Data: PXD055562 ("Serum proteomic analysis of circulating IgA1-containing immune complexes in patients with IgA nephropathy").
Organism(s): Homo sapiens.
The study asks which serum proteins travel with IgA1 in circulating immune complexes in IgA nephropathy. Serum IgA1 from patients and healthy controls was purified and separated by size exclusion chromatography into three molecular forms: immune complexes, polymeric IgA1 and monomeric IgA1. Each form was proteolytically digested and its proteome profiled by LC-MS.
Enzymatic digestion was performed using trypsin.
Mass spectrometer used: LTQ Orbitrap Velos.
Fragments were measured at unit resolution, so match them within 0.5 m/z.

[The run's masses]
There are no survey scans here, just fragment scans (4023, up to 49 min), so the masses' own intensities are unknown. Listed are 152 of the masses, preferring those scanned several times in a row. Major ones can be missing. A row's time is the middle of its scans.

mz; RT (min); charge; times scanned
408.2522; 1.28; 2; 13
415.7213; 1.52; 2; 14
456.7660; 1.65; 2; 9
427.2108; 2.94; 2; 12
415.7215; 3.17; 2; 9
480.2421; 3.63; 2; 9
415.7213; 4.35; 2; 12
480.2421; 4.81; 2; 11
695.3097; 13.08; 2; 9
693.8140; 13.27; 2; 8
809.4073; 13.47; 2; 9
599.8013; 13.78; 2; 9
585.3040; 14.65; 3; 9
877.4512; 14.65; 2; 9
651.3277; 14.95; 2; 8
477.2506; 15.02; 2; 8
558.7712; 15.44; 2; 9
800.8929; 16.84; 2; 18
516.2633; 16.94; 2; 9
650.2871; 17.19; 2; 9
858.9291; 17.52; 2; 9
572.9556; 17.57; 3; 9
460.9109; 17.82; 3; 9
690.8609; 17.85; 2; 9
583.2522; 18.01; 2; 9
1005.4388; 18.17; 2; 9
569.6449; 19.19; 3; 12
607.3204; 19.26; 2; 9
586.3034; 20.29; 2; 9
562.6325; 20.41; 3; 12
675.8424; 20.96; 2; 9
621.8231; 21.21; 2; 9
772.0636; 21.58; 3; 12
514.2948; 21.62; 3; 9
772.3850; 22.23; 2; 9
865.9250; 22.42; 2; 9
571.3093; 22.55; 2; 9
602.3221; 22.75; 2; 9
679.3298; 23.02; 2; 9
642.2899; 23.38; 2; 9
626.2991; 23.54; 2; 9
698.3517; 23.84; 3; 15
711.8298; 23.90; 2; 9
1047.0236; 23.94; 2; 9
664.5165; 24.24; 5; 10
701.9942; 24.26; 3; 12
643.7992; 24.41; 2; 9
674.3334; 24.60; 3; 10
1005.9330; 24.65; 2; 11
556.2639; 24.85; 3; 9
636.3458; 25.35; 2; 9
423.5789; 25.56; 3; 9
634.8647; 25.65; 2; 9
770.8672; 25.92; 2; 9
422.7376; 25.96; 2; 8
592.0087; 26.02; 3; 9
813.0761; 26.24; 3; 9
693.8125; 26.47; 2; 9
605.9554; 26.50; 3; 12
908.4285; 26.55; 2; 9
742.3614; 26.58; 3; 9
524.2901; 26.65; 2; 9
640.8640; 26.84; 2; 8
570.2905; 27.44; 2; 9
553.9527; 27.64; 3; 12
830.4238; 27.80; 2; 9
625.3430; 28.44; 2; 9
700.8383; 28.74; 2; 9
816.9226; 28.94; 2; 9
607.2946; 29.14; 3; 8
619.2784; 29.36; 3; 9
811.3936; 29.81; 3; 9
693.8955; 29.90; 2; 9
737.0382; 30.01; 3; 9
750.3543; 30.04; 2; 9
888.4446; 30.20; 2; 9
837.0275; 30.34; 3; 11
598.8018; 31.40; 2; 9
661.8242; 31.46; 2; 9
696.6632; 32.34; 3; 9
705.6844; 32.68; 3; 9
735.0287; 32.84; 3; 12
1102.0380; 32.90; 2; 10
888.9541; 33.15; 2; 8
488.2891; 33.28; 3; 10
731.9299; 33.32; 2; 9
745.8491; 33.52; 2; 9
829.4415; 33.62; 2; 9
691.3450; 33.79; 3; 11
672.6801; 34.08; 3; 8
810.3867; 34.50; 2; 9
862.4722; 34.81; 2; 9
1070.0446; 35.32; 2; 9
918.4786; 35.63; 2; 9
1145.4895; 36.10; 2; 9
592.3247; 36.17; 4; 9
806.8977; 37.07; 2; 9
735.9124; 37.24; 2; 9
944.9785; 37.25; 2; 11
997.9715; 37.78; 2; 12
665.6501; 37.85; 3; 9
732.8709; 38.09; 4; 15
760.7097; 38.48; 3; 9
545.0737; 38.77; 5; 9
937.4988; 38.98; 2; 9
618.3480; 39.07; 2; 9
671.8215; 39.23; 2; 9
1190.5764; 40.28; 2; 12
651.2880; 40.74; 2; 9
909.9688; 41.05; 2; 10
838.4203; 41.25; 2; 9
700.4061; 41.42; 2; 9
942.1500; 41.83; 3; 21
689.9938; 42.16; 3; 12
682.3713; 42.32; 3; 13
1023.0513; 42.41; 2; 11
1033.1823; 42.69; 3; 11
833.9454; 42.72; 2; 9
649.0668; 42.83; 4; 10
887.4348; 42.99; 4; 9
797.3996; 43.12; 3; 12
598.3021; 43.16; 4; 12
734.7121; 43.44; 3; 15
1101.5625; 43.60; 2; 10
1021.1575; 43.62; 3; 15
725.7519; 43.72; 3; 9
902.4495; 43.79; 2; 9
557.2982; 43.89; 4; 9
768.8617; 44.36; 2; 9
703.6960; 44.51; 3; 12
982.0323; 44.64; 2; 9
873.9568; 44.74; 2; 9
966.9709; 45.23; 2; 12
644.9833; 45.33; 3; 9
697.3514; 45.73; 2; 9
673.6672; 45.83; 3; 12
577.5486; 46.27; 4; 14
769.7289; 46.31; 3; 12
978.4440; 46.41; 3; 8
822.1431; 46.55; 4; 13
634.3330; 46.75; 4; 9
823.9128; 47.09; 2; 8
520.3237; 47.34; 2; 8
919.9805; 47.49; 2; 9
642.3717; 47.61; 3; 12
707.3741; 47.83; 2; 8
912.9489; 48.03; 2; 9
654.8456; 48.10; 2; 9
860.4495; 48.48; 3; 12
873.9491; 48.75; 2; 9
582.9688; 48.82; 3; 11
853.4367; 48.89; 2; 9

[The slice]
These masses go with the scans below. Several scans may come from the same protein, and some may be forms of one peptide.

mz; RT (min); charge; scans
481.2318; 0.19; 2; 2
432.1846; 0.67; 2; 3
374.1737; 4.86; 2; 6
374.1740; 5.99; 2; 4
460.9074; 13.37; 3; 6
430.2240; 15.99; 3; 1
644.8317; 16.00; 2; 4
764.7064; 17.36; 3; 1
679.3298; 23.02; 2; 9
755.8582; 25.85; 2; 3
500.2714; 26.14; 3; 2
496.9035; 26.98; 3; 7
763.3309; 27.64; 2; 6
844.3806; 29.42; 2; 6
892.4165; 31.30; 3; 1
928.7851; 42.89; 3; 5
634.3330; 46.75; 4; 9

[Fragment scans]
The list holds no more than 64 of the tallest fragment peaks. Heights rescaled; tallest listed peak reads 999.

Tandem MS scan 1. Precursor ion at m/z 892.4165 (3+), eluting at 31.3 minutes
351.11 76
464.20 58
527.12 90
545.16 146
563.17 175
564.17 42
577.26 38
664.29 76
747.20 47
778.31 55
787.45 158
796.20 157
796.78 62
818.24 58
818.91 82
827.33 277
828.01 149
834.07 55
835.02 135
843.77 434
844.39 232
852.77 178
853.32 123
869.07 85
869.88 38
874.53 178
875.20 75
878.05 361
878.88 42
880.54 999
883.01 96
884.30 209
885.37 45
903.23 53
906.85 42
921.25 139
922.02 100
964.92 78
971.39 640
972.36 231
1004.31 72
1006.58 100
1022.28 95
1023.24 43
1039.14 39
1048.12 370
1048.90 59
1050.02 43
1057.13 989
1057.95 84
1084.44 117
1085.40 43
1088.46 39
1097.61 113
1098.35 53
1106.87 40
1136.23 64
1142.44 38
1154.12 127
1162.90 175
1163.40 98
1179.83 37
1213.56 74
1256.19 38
ID: TSESGTPSSSTPQENTISGYSLLTCK
Probability: 0.99
From: Plasma kallikrein (KLKB1, P03952)
Identified fragments:
y3 351.11
y4 464.20
b6-18 545.16
b6 563.17
b6 isotope 564.17
y5 577.26
y6 664.29
b8 747.20
b16-18(2+) 787.45
b16(2+) 796.20
y7 827.33
b17-18(2+) 843.77
b17(2+) 852.77
y16-18(2+) 869.07
y16(2+) 878.05
y8 884.30
y8 isotope 885.37
b10-18 903.23
b10 921.25
y18(2+) 964.92
y9 971.39
y9 isotope 972.36
b11-18 1004.31
b20(2+) 1006.58
b11 1022.28
b11 isotope 1023.24
y20-18(2+) 1048.12
y20(2+) 1057.13
y10 1084.44
y10 isotope 1085.40
b22-18(2+) 1097.61
y22(2+) 1136.23
b23-18(2+) 1154.12
b23(2+) 1162.90
b24(2+) 1213.56

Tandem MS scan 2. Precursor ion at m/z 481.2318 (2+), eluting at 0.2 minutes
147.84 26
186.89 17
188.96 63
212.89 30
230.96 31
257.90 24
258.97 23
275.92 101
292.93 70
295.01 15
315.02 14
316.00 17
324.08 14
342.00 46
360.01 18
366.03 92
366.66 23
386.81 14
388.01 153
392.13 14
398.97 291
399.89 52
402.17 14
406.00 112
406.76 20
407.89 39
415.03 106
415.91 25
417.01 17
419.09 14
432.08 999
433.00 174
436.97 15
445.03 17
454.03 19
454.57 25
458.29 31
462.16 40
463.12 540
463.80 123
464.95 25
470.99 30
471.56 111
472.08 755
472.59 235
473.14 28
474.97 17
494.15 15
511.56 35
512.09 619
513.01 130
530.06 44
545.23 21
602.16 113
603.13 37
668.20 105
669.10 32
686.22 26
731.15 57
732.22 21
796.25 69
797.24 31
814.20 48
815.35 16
ID: ETEGLRQE
Probability: 0.98
From: Apolipoprotein A-I (APOA1, P02647)
Identified fragments:
y1 147.84
b2-18 212.89
b2 230.96
y2-18 257.90
y2 275.92
b3-18 342.00
y6(2+) 366.03
b4-18 398.97
b4-18 isotope 399.89
y3-17 415.03
y3-17 isotope 415.91
y3 432.08
y3 isotope 433.00
p-18(2+) 472.08
b5-18 512.09
b5-18 isotope 513.01
b5 530.06
y4 545.23
y5 602.16
y5 isotope 603.13
b6-18 668.20
b6 686.22
y6 731.15
y6 isotope 732.22
b7-18 796.25

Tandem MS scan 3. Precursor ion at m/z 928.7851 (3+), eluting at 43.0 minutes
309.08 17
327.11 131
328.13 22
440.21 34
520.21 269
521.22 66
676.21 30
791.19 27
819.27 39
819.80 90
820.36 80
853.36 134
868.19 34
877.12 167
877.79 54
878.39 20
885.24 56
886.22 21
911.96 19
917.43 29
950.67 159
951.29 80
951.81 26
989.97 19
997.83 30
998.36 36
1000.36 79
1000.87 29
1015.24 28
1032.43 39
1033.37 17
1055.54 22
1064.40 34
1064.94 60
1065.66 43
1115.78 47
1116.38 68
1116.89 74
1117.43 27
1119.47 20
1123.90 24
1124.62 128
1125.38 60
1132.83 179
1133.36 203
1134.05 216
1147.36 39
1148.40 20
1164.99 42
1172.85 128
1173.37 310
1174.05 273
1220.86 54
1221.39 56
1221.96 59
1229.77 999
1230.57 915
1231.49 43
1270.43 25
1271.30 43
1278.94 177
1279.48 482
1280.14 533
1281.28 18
ID: NLVINCEVFDPQEHENINGVPPHLG
Probability: 0.99
From: Histidine-rich glycoprotein (HRG, P04196)
Identified fragments:
b3 327.11
b4 440.21
y5 520.21
y5 isotope 521.22
b14(2+) or y15(2+) 819.80
y23(3+) 853.36
y16(2+) 877.12
y17(2+) 950.67
b9 1032.43
b9 isotope 1033.37
b20(2+) 1133.36
y21(2+) 1173.37
y22(2+) 1229.77
y23(2+) 1279.48

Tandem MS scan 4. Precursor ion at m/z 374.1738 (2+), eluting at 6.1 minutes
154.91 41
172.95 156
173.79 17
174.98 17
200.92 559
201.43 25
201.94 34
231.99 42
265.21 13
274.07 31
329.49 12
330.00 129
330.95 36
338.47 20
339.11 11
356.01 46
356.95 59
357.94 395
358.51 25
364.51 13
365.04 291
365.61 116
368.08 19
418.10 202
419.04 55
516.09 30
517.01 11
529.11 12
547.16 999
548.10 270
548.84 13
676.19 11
ID: DGSAANGR
Probability: 0.60
Other candidates: AESGGGGGR (0.10)
The fragments do not clearly separate these candidates.
From: Caytaxin (ATCAY, Q86WG3), if the peptide is right
Identified fragments, taking the likeliest candidate:
b2-18 154.91
b2 172.95
y1 174.98
p-18(2+) 365.04
b6 516.09
b6 isotope 517.01

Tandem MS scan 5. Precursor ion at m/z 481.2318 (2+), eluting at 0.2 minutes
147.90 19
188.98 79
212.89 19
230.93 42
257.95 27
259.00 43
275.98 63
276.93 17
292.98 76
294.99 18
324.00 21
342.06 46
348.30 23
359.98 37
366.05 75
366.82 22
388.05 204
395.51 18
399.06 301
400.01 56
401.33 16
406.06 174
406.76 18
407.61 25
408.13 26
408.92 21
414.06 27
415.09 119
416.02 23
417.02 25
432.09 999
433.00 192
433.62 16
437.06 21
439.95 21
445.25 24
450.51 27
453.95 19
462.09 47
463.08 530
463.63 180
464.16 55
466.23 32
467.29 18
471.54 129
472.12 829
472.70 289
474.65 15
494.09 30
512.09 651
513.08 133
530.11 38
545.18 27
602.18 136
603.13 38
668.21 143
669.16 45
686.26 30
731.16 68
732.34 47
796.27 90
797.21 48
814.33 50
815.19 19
The same precursor as scan 2 and at about the same time. Recurring here: that scan's b6, y1, y2, y3, y4, y5, y6 and y6(2+).
ID: ETEGLRQE
Probability: 0.99
From: Apolipoprotein A-I (APOA1, P02647)
Identified fragments:
y1 147.90
b2 230.93
y2-18 257.95
y2-17 259.00
y2 275.98
b3-18 342.06
b3 359.98
y6(2+) 366.05
b4-18 399.06
b4-18 isotope 400.01
y3-18 414.06
y3-17 415.09
y3-17 isotope 416.02
b4 417.02
y3 432.09
y3 isotope 433.00
p-18(2+) 472.12
b5-18 512.09
b5-18 isotope 513.08
b5 530.11
y4 545.18
y5 602.18
y5 isotope 603.13
b6-18 668.21
b6 686.26
y6 731.16
b7-18 796.27

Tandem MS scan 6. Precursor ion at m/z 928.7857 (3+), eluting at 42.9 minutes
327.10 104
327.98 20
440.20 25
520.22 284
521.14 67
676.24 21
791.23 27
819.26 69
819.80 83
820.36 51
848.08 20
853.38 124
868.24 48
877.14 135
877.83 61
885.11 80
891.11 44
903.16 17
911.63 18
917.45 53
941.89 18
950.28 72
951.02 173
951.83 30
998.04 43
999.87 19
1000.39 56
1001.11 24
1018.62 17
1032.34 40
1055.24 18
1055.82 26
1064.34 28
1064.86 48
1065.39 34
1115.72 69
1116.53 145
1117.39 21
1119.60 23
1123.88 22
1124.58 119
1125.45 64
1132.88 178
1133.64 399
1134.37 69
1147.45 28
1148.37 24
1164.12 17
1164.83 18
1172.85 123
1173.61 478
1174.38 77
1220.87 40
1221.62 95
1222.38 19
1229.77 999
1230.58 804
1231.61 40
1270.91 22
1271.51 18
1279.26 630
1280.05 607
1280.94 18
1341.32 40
Same precursor as scan 3 and at about the same time. Shared peaks include that scan's b9, b20(2+), y5, y16(2+), y17(2+), y22(2+), y23(2+) and y23(3+).
ID: NLVINCEVFDPQEHENINGVPPHLG
Probability: 0.99
From: Histidine-rich glycoprotein (HRG, P04196)
Identified fragments:
b3 327.10
b4 440.20
y5 520.22
y5 isotope 521.14
y7 676.24
y15(2+) 819.26
y23(3+) 853.38
y16(2+) 877.14
y17(2+) 950.28
b17(2+) 998.04
b9 1032.34
y19(2+) 1064.34
b20(2+) 1132.88
b10 1147.45
b10 isotope 1148.37
y21(2+) or b21-18(2+) 1172.85
y22(2+) 1229.77
y23(2+) 1279.26

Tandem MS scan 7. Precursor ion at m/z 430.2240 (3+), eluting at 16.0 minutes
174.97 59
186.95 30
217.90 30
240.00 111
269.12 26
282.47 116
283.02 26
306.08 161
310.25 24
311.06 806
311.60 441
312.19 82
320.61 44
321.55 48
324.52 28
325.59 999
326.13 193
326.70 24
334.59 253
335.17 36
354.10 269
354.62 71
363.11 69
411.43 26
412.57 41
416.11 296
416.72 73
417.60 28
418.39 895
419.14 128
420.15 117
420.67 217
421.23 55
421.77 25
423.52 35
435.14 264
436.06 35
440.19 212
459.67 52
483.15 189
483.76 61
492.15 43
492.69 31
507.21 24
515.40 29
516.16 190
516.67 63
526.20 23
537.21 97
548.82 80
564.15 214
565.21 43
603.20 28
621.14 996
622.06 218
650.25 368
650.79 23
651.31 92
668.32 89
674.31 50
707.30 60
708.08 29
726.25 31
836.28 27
ID: EKLSPLGEEMR
Probability: 0.99
From: Apolipoprotein A-I (APOA1, P02647)
Identified fragments:
y1 174.97
b2-18 240.00
y4(2+) 282.47
y2 306.08
y5(2+) 311.06
b6-18(2+) 325.59
b6(2+) 334.59
b3-17 or b7-18(2+) 354.10
b7(2+) 363.11
y7(2+) 416.11
b8-17(2+) or b8-18(2+) 419.14
y3 435.14
y3 isotope 436.06
b4-18 440.19
y8(2+) 459.67
b9-18(2+) 483.15
b9(2+) 492.15
y9(2+) 516.16
b5-18 537.21
b10-18(2+) 548.82
y4 564.15
y4 isotope 565.21
y5-18 603.20
y5 621.14
y5 isotope 622.06
b6 668.32
b7-18 707.30

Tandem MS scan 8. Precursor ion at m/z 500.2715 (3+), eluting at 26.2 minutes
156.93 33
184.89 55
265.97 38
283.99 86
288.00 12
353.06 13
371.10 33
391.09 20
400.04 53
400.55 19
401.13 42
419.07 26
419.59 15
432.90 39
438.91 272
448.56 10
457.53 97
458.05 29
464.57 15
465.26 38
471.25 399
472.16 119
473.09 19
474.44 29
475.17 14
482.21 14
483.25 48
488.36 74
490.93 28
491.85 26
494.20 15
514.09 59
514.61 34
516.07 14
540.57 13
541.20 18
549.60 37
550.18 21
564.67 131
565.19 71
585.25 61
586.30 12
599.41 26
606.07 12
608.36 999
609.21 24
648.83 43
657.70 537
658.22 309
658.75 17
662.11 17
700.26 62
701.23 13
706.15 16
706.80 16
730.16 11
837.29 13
ID: SPVSYQHDLALLR
Probability: 0.99
From: Coagulation factor XII (F12, P00748)
Identified fragments:
b2 184.89
b3-18 265.97
b3 283.99
b4 371.10
y7(2+) 419.07
y11(3+) 438.91
b8(2+) 457.53
y12(3+) 471.25
y4 472.16
y4 isotope 473.09
y8(2+) 483.25
b9(2+) 514.09
b10(2+) 549.60
y9(2+) 564.67
y5 585.25
y5 isotope 586.30
y10(2+) 608.36
y11(2+) 657.70
y6 700.26
y6 isotope 701.23

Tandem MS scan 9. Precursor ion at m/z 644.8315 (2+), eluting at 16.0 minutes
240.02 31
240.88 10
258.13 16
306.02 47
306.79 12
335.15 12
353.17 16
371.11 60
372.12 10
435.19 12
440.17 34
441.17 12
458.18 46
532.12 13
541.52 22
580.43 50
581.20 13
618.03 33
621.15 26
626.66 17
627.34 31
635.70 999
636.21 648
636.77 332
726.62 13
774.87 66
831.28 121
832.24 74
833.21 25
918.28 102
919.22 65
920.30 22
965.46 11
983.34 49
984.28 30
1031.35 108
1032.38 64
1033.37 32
ID: EKLSPLGEEMR
Probability: 0.99
From: Apolipoprotein A-I (APOA1, P02647)
Identified fragments:
b2-18 240.02
y2 306.02
b3 371.11
b3 isotope 372.12
b4-18 440.17
b4 458.18
y10(2+) 580.43
y5 621.15
p-18(2+) 635.70
y7 831.28
y7 isotope 832.24
y8 918.28
y8 isotope 919.22
b9 983.34
b9 isotope 984.28
y9 1031.35
y9 isotope 1032.38

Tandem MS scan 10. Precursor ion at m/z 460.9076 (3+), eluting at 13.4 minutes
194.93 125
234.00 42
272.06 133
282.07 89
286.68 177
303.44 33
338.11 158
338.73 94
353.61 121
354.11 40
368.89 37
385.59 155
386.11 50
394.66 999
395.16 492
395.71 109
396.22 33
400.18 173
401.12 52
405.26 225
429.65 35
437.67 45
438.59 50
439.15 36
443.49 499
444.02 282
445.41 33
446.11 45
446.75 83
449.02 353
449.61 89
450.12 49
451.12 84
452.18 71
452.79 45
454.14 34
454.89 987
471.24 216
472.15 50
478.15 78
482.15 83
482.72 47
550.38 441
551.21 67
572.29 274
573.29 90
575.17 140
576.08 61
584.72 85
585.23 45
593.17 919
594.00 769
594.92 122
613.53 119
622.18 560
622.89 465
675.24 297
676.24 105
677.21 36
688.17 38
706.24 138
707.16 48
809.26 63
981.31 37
ID: HGSPVDICTAKPR
Probability: 0.99
From: Antithrombin-III (SERPINC1, P01008)
Identified fragments:
b2 194.93
y2 272.06
b3 282.07
y5(2+) 286.68
y6(2+) 338.11
b7(2+) 353.61
y7-18(2+) 385.59
y7(2+) 394.66
y3 400.18
y3 isotope 401.12
b8(2+) 405.26
b9-18(2+) 446.75
p-18(3+) 454.89
y4 471.24
y4 isotope 472.15
b5 478.15
b10-18(2+) 482.15
y10(2+) 550.38
y5 572.29
y5 isotope 573.29
b6-18 575.17
b6-18 isotope 576.08
y11-18(2+) 584.72
b6 593.17
y12(2+) 622.18
y6 675.24
y6 isotope 676.24
b7 706.24
b7 isotope 707.16
b8 809.26
b10 981.31

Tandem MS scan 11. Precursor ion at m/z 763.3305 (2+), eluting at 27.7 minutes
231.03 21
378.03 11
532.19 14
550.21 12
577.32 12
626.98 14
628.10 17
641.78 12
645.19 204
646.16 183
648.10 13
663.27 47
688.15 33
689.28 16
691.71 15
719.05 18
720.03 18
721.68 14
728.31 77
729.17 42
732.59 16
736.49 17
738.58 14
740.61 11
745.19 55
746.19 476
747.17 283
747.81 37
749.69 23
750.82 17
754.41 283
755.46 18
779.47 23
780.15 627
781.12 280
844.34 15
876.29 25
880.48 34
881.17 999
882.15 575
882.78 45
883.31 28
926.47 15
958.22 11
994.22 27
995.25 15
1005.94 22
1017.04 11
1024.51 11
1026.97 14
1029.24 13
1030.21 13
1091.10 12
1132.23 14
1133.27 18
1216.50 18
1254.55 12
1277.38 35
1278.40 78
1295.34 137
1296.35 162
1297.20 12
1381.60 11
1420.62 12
ID: MVETALTPDACYPD
Probability: 0.98
From: Immunoglobulin J chain (JCHAIN, P01591)
Identified fragments:
b6 645.19
b7-18 728.31
b7-18 isotope 729.17
b7 746.19
b7 isotope 747.17
p-18(2+) 754.41
y7 780.15
y7 isotope 781.12
y8 881.17
y8 isotope 882.15
y9 994.22
y9 isotope 995.25
y12 1295.34

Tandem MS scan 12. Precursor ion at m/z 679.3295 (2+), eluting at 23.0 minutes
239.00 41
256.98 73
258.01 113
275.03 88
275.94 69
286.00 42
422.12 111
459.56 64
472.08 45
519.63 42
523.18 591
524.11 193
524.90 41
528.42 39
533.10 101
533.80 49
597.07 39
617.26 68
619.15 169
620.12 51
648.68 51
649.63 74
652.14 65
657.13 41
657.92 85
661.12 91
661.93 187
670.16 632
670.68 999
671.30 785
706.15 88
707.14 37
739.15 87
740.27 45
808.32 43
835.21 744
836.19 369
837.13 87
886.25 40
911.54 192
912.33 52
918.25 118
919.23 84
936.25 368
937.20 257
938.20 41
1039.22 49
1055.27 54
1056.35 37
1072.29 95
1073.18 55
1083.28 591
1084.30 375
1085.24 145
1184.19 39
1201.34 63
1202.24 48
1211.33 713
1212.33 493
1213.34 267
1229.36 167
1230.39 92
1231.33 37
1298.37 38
ID: REWFSETFQK
Probability: 0.99
From: Apolipoprotein C-I (APOC1, P02654)
Identified fragments:
y2-18 256.98
a2 or y2-17 258.01
y2 275.03
b2 286.00
y3 422.12
b3 472.08
y4 523.18
y4 isotope 524.11
b4 619.15
b4 isotope 620.12
y5 652.14
p-18(2+) 670.16
p-17(2+) 671.30
b5 706.15
b5 isotope 707.14
y6 739.15
y6 isotope 740.27
b6 835.21
b6 isotope 836.19
y7 886.25
b7-18 918.25
b7 936.25
b7 isotope 937.20
y8 1072.29
y8 isotope 1073.18
b8 1083.28
b8 isotope 1084.30
y9 1201.34
y9 isotope 1202.24
b9 1211.33
b9 isotope 1212.33

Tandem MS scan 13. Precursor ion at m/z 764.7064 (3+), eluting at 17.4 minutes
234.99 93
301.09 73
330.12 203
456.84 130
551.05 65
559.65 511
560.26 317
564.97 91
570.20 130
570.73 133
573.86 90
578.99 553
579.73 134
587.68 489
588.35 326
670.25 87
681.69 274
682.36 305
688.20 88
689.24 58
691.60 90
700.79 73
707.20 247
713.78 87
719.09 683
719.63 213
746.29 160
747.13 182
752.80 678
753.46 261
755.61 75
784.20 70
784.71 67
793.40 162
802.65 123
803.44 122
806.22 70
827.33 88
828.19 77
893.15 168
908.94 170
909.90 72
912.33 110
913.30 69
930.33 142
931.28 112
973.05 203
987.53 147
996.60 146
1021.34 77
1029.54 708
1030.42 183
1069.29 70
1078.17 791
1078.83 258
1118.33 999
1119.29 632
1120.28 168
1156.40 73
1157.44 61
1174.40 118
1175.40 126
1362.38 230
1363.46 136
ID: HPLKPDNQPFPQSVSESCPGK
Probability: 0.99
From: Histidine-rich glycoprotein (HRG, P04196)
Identified fragments:
b2 234.99
y3 301.09
b3-18 330.12
y11(2+) 559.65
b10(2+) 587.68
b6-18 670.25
y13(2+) 681.69
b6 688.20
b12(2+) 700.79
y7 707.20
y20(3+) 719.09
y14(2+) 746.29
b14(2+) 793.40
y15(2+) 802.65
y8 806.22
y9 893.15
y17(2+) 908.94
b8-18 912.33
b8 930.33
y18(2+) 973.05
b18-18(2+) 987.53
b18(2+) 996.60
y10 1021.34
y19(2+) 1029.54
y20(2+) 1078.17
y11 1118.33
y11 isotope 1119.29
b10-18 1156.40
b10 1174.40
y13 1362.38
y13 isotope 1363.46

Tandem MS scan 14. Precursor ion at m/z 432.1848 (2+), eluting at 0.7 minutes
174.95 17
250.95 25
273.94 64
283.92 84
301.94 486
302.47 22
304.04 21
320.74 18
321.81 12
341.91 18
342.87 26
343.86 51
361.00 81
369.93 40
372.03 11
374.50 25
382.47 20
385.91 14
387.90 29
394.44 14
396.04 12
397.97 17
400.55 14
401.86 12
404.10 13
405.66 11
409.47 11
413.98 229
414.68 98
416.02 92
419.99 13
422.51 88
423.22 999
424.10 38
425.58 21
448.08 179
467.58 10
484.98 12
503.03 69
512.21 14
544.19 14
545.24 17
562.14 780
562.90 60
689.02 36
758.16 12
ID: HYDSGER
Probability: 0.98
From: ATPase PAAT (PAAT, Q9H8K7)
Identified fragments:
b2-17 283.92
y2 304.04
y3 361.00
a3 387.90
b3 416.02
p-18(2+) 423.22
y4 448.08
b4 503.03
b6 689.02

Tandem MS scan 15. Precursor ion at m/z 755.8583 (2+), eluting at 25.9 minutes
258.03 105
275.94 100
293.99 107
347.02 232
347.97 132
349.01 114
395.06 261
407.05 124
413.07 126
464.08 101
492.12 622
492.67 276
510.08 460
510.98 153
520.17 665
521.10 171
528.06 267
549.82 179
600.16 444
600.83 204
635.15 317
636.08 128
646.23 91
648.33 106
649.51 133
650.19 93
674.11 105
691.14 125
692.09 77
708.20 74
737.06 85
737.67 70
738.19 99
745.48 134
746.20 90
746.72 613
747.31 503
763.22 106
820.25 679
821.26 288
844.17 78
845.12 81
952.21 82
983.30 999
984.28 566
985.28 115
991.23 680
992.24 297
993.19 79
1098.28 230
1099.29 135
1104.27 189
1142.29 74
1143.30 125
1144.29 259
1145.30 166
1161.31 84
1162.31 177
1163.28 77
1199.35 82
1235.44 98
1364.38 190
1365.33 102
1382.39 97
ID: SGREEQSSDAGLFK
Probability: 0.70
From: RNA-binding protein 6 (RBM6, P78332), if the peptide is right
Identified fragments:
y2 293.99
y3 407.05
b4-17 or y8(2+) 413.07
y4 464.08
y6 650.19
y7 737.67
p-18(2+) 746.72
b8-17 844.17
b11 1104.27

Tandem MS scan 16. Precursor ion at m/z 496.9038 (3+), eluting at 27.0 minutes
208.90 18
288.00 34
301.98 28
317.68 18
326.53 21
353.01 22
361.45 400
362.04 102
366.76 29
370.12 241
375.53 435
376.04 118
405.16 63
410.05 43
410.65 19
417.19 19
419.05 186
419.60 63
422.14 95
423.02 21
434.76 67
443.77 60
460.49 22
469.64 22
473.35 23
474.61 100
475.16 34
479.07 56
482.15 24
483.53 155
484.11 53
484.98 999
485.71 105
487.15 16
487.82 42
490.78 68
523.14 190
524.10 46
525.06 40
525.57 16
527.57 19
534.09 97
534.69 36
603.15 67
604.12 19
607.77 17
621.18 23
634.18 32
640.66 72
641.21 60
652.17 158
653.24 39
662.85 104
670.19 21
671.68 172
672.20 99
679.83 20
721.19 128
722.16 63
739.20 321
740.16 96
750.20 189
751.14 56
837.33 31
Against scan 12, this peptide measures about 131.05 Da heavier. The peaks in common include that scan's y3, y4, y5 and y6. Shifted by that mass: that scan's b3 to 603.15 (b4 here), b4 to 750.20 (b5 here), b5 to 837.33 (b6 here).
ID: MREWFSETFQK
Probability: 0.99
From: Apolipoprotein C-I (APOC1, P02654)
Identified fragments:
b2 288.00
b4(2+) 301.98
y5(2+) 326.53
y6(2+) 370.12
b5(2+) 375.53
b6(2+) 419.05
y3 422.14
y3 isotope 423.02
y7(2+) 443.77
b7-18(2+) 474.61
b7(2+) 483.53
y4 523.14
y4 isotope 524.10
b8(2+) 534.09
b4 603.15
b4 isotope 604.12
y5-18 634.18
y5 652.17
y5 isotope 653.24
b10-18(2+) 662.85
b10(2+) 671.68
y6-18 721.19
y6-18 isotope 722.16
y6 739.20
y6 isotope 740.16
b5 750.20
b5 isotope 751.14
b6 837.33

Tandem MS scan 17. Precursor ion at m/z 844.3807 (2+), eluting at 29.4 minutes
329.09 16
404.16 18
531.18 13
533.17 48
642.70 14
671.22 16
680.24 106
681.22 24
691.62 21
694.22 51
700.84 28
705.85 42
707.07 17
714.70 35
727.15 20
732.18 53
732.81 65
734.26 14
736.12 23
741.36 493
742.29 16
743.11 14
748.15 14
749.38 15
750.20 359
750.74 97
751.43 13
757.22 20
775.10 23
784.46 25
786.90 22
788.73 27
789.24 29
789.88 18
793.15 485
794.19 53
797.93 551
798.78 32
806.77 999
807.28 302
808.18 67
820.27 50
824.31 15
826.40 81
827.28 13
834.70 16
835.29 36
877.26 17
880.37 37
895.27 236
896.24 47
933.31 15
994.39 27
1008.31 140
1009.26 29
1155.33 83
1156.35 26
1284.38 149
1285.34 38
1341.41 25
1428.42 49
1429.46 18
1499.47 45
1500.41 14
ID: DSGRDYVSQFEGSALG
Probability: 0.99
From: Apolipoprotein A-I (APOA1, P02647)
Identified fragments:
y6 533.17
y7 680.24
y7 isotope 681.22
b6 694.22
b14-18(2+) 741.36
b14(2+) 750.20
b7-18 775.10
y15(2+) 786.90
b7 793.15
b7 isotope 794.19
b15-18(2+) 797.93
b15(2+) 806.77
p-18(2+) 835.29
y9-18 877.26
b8 880.37
y9 895.27
y9 isotope 896.24
y10 994.39
b9 1008.31
b9 isotope 1009.26
b10 1155.33
b10 isotope 1156.35
b11 1284.38
b11 isotope 1285.34
b12 1341.41
b14 1499.47
b14 isotope 1500.41

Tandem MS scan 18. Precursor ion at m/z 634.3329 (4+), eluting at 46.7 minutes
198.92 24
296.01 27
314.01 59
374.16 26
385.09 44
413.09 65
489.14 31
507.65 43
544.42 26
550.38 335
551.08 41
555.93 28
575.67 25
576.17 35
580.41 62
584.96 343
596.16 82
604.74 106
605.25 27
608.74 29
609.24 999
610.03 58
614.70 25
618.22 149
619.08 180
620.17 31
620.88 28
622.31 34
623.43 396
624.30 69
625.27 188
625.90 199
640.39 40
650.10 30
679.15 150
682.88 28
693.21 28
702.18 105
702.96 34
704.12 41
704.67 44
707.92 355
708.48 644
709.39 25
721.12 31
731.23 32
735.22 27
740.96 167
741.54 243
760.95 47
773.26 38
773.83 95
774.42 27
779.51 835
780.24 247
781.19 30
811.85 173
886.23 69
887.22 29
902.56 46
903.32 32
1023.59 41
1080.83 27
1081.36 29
ID: IGDALCRITALVFYINTYAGVNF
Probability: 0.50
From: G-protein coupled receptor 183 (GPR183, P32249), if the peptide is right
Identified fragments:
b12-18(2+) 604.74

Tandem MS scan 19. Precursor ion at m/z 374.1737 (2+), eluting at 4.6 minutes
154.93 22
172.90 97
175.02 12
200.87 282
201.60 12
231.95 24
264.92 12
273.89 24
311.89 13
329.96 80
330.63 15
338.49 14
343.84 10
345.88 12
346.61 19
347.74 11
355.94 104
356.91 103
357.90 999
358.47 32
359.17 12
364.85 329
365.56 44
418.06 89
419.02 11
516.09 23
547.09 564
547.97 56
ID: DGSAANGR
Probability: 0.75
From: Caytaxin (ATCAY, Q86WG3), if the peptide is right
Identified fragments:
b2-18 154.93
b2 172.90
p-18(2+) 364.85
b6 516.09

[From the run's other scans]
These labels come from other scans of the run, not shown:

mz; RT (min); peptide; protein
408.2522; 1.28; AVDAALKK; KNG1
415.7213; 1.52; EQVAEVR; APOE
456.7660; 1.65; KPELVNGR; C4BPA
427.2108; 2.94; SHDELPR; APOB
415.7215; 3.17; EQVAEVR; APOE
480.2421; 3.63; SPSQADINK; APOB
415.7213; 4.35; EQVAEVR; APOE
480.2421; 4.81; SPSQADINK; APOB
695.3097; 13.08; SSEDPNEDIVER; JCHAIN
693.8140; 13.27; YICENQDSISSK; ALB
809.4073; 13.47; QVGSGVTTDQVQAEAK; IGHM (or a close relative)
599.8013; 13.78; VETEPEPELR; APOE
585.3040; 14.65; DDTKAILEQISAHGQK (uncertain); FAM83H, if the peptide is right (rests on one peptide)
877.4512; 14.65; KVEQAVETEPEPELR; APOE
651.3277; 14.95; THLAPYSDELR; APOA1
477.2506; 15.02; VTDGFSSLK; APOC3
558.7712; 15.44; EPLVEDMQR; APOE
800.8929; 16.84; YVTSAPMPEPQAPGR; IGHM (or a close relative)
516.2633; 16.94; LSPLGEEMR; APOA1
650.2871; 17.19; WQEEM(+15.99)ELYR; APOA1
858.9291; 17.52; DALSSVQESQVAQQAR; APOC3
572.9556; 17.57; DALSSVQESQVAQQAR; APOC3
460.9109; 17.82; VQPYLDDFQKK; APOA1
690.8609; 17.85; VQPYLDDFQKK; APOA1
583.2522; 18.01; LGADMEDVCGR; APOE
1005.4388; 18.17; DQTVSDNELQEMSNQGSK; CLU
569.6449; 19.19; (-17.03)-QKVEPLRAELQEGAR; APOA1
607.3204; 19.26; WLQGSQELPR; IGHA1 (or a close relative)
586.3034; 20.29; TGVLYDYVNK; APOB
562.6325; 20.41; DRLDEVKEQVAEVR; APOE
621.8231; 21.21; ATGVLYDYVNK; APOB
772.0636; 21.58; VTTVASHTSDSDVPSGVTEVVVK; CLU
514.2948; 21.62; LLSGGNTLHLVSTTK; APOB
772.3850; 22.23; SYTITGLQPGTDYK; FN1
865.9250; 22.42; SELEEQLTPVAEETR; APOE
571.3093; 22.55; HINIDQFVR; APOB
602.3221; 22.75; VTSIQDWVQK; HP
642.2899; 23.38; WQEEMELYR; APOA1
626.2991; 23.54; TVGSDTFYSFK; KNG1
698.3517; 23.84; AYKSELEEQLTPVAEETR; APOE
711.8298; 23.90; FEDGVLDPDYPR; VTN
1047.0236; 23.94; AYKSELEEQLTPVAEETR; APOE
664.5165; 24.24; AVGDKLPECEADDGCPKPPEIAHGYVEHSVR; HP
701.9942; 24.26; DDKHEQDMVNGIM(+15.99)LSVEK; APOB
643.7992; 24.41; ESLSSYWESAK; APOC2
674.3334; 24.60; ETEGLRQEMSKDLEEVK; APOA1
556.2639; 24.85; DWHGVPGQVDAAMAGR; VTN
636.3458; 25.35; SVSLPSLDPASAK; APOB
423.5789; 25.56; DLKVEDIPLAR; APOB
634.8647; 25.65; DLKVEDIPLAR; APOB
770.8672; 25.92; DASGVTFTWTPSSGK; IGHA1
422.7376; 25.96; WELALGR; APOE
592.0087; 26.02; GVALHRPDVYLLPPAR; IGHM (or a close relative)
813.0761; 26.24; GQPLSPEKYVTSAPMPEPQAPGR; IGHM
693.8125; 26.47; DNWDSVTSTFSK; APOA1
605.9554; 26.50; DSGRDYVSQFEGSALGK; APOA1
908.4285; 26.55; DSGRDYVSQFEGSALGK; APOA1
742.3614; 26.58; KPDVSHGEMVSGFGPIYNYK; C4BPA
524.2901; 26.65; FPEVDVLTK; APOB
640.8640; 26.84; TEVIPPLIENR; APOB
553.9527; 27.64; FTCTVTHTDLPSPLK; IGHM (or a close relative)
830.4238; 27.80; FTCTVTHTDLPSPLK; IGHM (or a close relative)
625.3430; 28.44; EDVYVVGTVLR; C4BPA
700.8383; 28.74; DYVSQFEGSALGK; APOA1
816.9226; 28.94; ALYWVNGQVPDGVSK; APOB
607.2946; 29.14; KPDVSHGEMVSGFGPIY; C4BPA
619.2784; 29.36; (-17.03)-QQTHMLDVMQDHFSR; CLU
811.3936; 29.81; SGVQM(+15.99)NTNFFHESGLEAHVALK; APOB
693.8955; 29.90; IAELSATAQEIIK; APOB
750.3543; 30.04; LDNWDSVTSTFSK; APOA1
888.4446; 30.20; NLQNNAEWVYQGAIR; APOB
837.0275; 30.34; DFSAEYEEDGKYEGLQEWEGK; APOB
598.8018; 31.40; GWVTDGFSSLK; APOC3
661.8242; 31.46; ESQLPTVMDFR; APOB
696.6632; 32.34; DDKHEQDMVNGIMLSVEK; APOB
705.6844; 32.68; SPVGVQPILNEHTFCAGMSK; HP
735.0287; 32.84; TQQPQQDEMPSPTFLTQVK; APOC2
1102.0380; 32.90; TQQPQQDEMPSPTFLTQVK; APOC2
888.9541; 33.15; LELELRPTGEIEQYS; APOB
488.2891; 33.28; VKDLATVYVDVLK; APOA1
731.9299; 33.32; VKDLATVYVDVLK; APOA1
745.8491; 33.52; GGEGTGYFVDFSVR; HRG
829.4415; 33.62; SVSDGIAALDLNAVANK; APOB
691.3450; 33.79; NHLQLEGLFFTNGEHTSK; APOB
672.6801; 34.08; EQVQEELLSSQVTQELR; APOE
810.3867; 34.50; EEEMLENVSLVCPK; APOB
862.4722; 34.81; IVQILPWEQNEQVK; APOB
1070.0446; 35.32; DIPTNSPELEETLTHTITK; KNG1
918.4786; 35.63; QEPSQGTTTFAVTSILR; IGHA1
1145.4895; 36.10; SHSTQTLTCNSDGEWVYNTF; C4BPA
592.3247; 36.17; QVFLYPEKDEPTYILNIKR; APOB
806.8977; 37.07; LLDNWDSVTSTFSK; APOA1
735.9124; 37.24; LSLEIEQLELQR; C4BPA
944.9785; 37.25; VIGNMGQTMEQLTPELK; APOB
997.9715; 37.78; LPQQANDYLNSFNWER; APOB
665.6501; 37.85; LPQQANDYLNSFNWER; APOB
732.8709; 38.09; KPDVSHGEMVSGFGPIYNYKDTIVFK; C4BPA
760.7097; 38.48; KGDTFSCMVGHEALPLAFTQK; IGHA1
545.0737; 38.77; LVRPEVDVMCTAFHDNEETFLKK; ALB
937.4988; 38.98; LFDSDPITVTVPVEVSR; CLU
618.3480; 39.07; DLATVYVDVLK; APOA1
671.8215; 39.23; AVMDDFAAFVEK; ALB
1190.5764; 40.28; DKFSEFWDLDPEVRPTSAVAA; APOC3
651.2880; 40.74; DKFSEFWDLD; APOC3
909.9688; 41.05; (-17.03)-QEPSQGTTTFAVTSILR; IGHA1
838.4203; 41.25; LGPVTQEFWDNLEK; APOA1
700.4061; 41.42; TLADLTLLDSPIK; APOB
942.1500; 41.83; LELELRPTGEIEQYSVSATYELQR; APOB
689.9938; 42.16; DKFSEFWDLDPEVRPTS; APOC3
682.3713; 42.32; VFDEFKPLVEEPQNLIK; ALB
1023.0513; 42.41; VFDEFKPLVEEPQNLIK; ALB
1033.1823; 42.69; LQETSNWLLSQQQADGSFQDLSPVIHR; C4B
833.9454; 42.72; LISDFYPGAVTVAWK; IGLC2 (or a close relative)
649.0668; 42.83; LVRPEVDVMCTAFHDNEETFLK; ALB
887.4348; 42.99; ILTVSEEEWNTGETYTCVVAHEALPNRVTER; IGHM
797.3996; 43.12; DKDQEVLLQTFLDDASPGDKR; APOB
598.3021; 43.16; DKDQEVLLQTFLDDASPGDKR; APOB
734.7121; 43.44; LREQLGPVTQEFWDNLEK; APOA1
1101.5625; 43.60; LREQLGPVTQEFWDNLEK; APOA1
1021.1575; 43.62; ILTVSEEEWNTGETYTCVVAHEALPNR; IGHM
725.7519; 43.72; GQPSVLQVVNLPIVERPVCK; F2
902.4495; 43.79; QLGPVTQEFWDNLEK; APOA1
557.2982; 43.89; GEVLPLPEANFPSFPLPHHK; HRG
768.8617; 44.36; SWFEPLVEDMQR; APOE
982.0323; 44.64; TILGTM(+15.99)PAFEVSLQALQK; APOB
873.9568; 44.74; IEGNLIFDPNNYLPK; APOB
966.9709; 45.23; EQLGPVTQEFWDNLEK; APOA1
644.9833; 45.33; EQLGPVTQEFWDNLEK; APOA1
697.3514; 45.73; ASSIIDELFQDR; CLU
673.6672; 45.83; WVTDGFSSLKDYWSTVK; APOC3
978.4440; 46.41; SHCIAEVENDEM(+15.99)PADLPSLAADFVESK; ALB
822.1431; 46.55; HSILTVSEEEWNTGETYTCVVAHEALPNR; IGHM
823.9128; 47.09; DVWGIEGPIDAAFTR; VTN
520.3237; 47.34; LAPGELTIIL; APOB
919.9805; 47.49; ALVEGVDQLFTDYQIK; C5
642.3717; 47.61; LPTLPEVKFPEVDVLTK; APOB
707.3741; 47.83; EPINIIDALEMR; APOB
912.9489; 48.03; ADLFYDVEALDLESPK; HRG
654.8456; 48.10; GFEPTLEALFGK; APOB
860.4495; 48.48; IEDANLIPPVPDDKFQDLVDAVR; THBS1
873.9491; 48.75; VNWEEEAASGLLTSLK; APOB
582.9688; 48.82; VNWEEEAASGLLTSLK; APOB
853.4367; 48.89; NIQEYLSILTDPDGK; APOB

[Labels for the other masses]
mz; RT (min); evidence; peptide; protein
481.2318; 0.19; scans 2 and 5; ETEGLRQE; APOA1
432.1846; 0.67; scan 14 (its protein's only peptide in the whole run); HYDSGER; PAAT (rests on one peptide)
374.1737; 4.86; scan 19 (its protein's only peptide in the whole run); DGSAANGR (uncertain); ATCAY, if the peptide is right (rests on one peptide)
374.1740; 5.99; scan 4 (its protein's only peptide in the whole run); DGSAANGR (uncertain); ATCAY, if the peptide is right (rests on one peptide)
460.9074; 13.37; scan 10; HGSPVDICTAKPR; SERPINC1
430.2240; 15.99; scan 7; EKLSPLGEEMR; APOA1
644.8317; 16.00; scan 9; EKLSPLGEEMR; APOA1
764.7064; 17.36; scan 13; HPLKPDNQPFPQSVSESCPGK; HRG
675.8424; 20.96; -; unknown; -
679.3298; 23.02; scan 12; REWFSETFQK; APOC1
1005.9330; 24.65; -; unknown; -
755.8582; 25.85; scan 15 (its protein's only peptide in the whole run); SGREEQSSDAGLFK (uncertain); RBM6, if the peptide is right (rests on one peptide)
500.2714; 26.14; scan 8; SPVSYQHDLALLR; F12
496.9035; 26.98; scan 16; MREWFSETFQK; APOC1
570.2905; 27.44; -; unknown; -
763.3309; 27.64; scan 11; MVETALTPDACYPD; JCHAIN
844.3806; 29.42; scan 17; DSGRDYVSQFEGSALG; APOA1
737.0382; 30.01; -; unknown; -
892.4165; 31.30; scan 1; TSESGTPSSSTPQENTISGYSLLTCK; KLKB1
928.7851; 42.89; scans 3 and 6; NLVINCEVFDPQEHENINGVPPHLG; HRG
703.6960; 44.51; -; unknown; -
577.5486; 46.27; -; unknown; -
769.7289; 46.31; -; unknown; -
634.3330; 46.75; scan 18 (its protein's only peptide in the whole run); IGDALCRITALVFYINTYAGVNF (only a guess); GPR183, if the peptide is right (rests on one peptide)

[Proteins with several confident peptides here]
- Scans 2, 5, 7, 9 and 17: 3 peptides of Apolipoprotein A-I (APOA1, P02647). These scans cover residues 48-63, 102-109 and 163-173 of its 267 residues.
- Scans 3, 6 and 13: 2 peptides of Histidine-rich glycoprotein (HRG, P04196). These scans cover residues 236-260 and 487-507 of its 525 residues.
- Scans 12 and 16: 2 peptides of Apolipoprotein C-I (APOC1, P02654). These scans cover residues 64-74 of its 83 residues.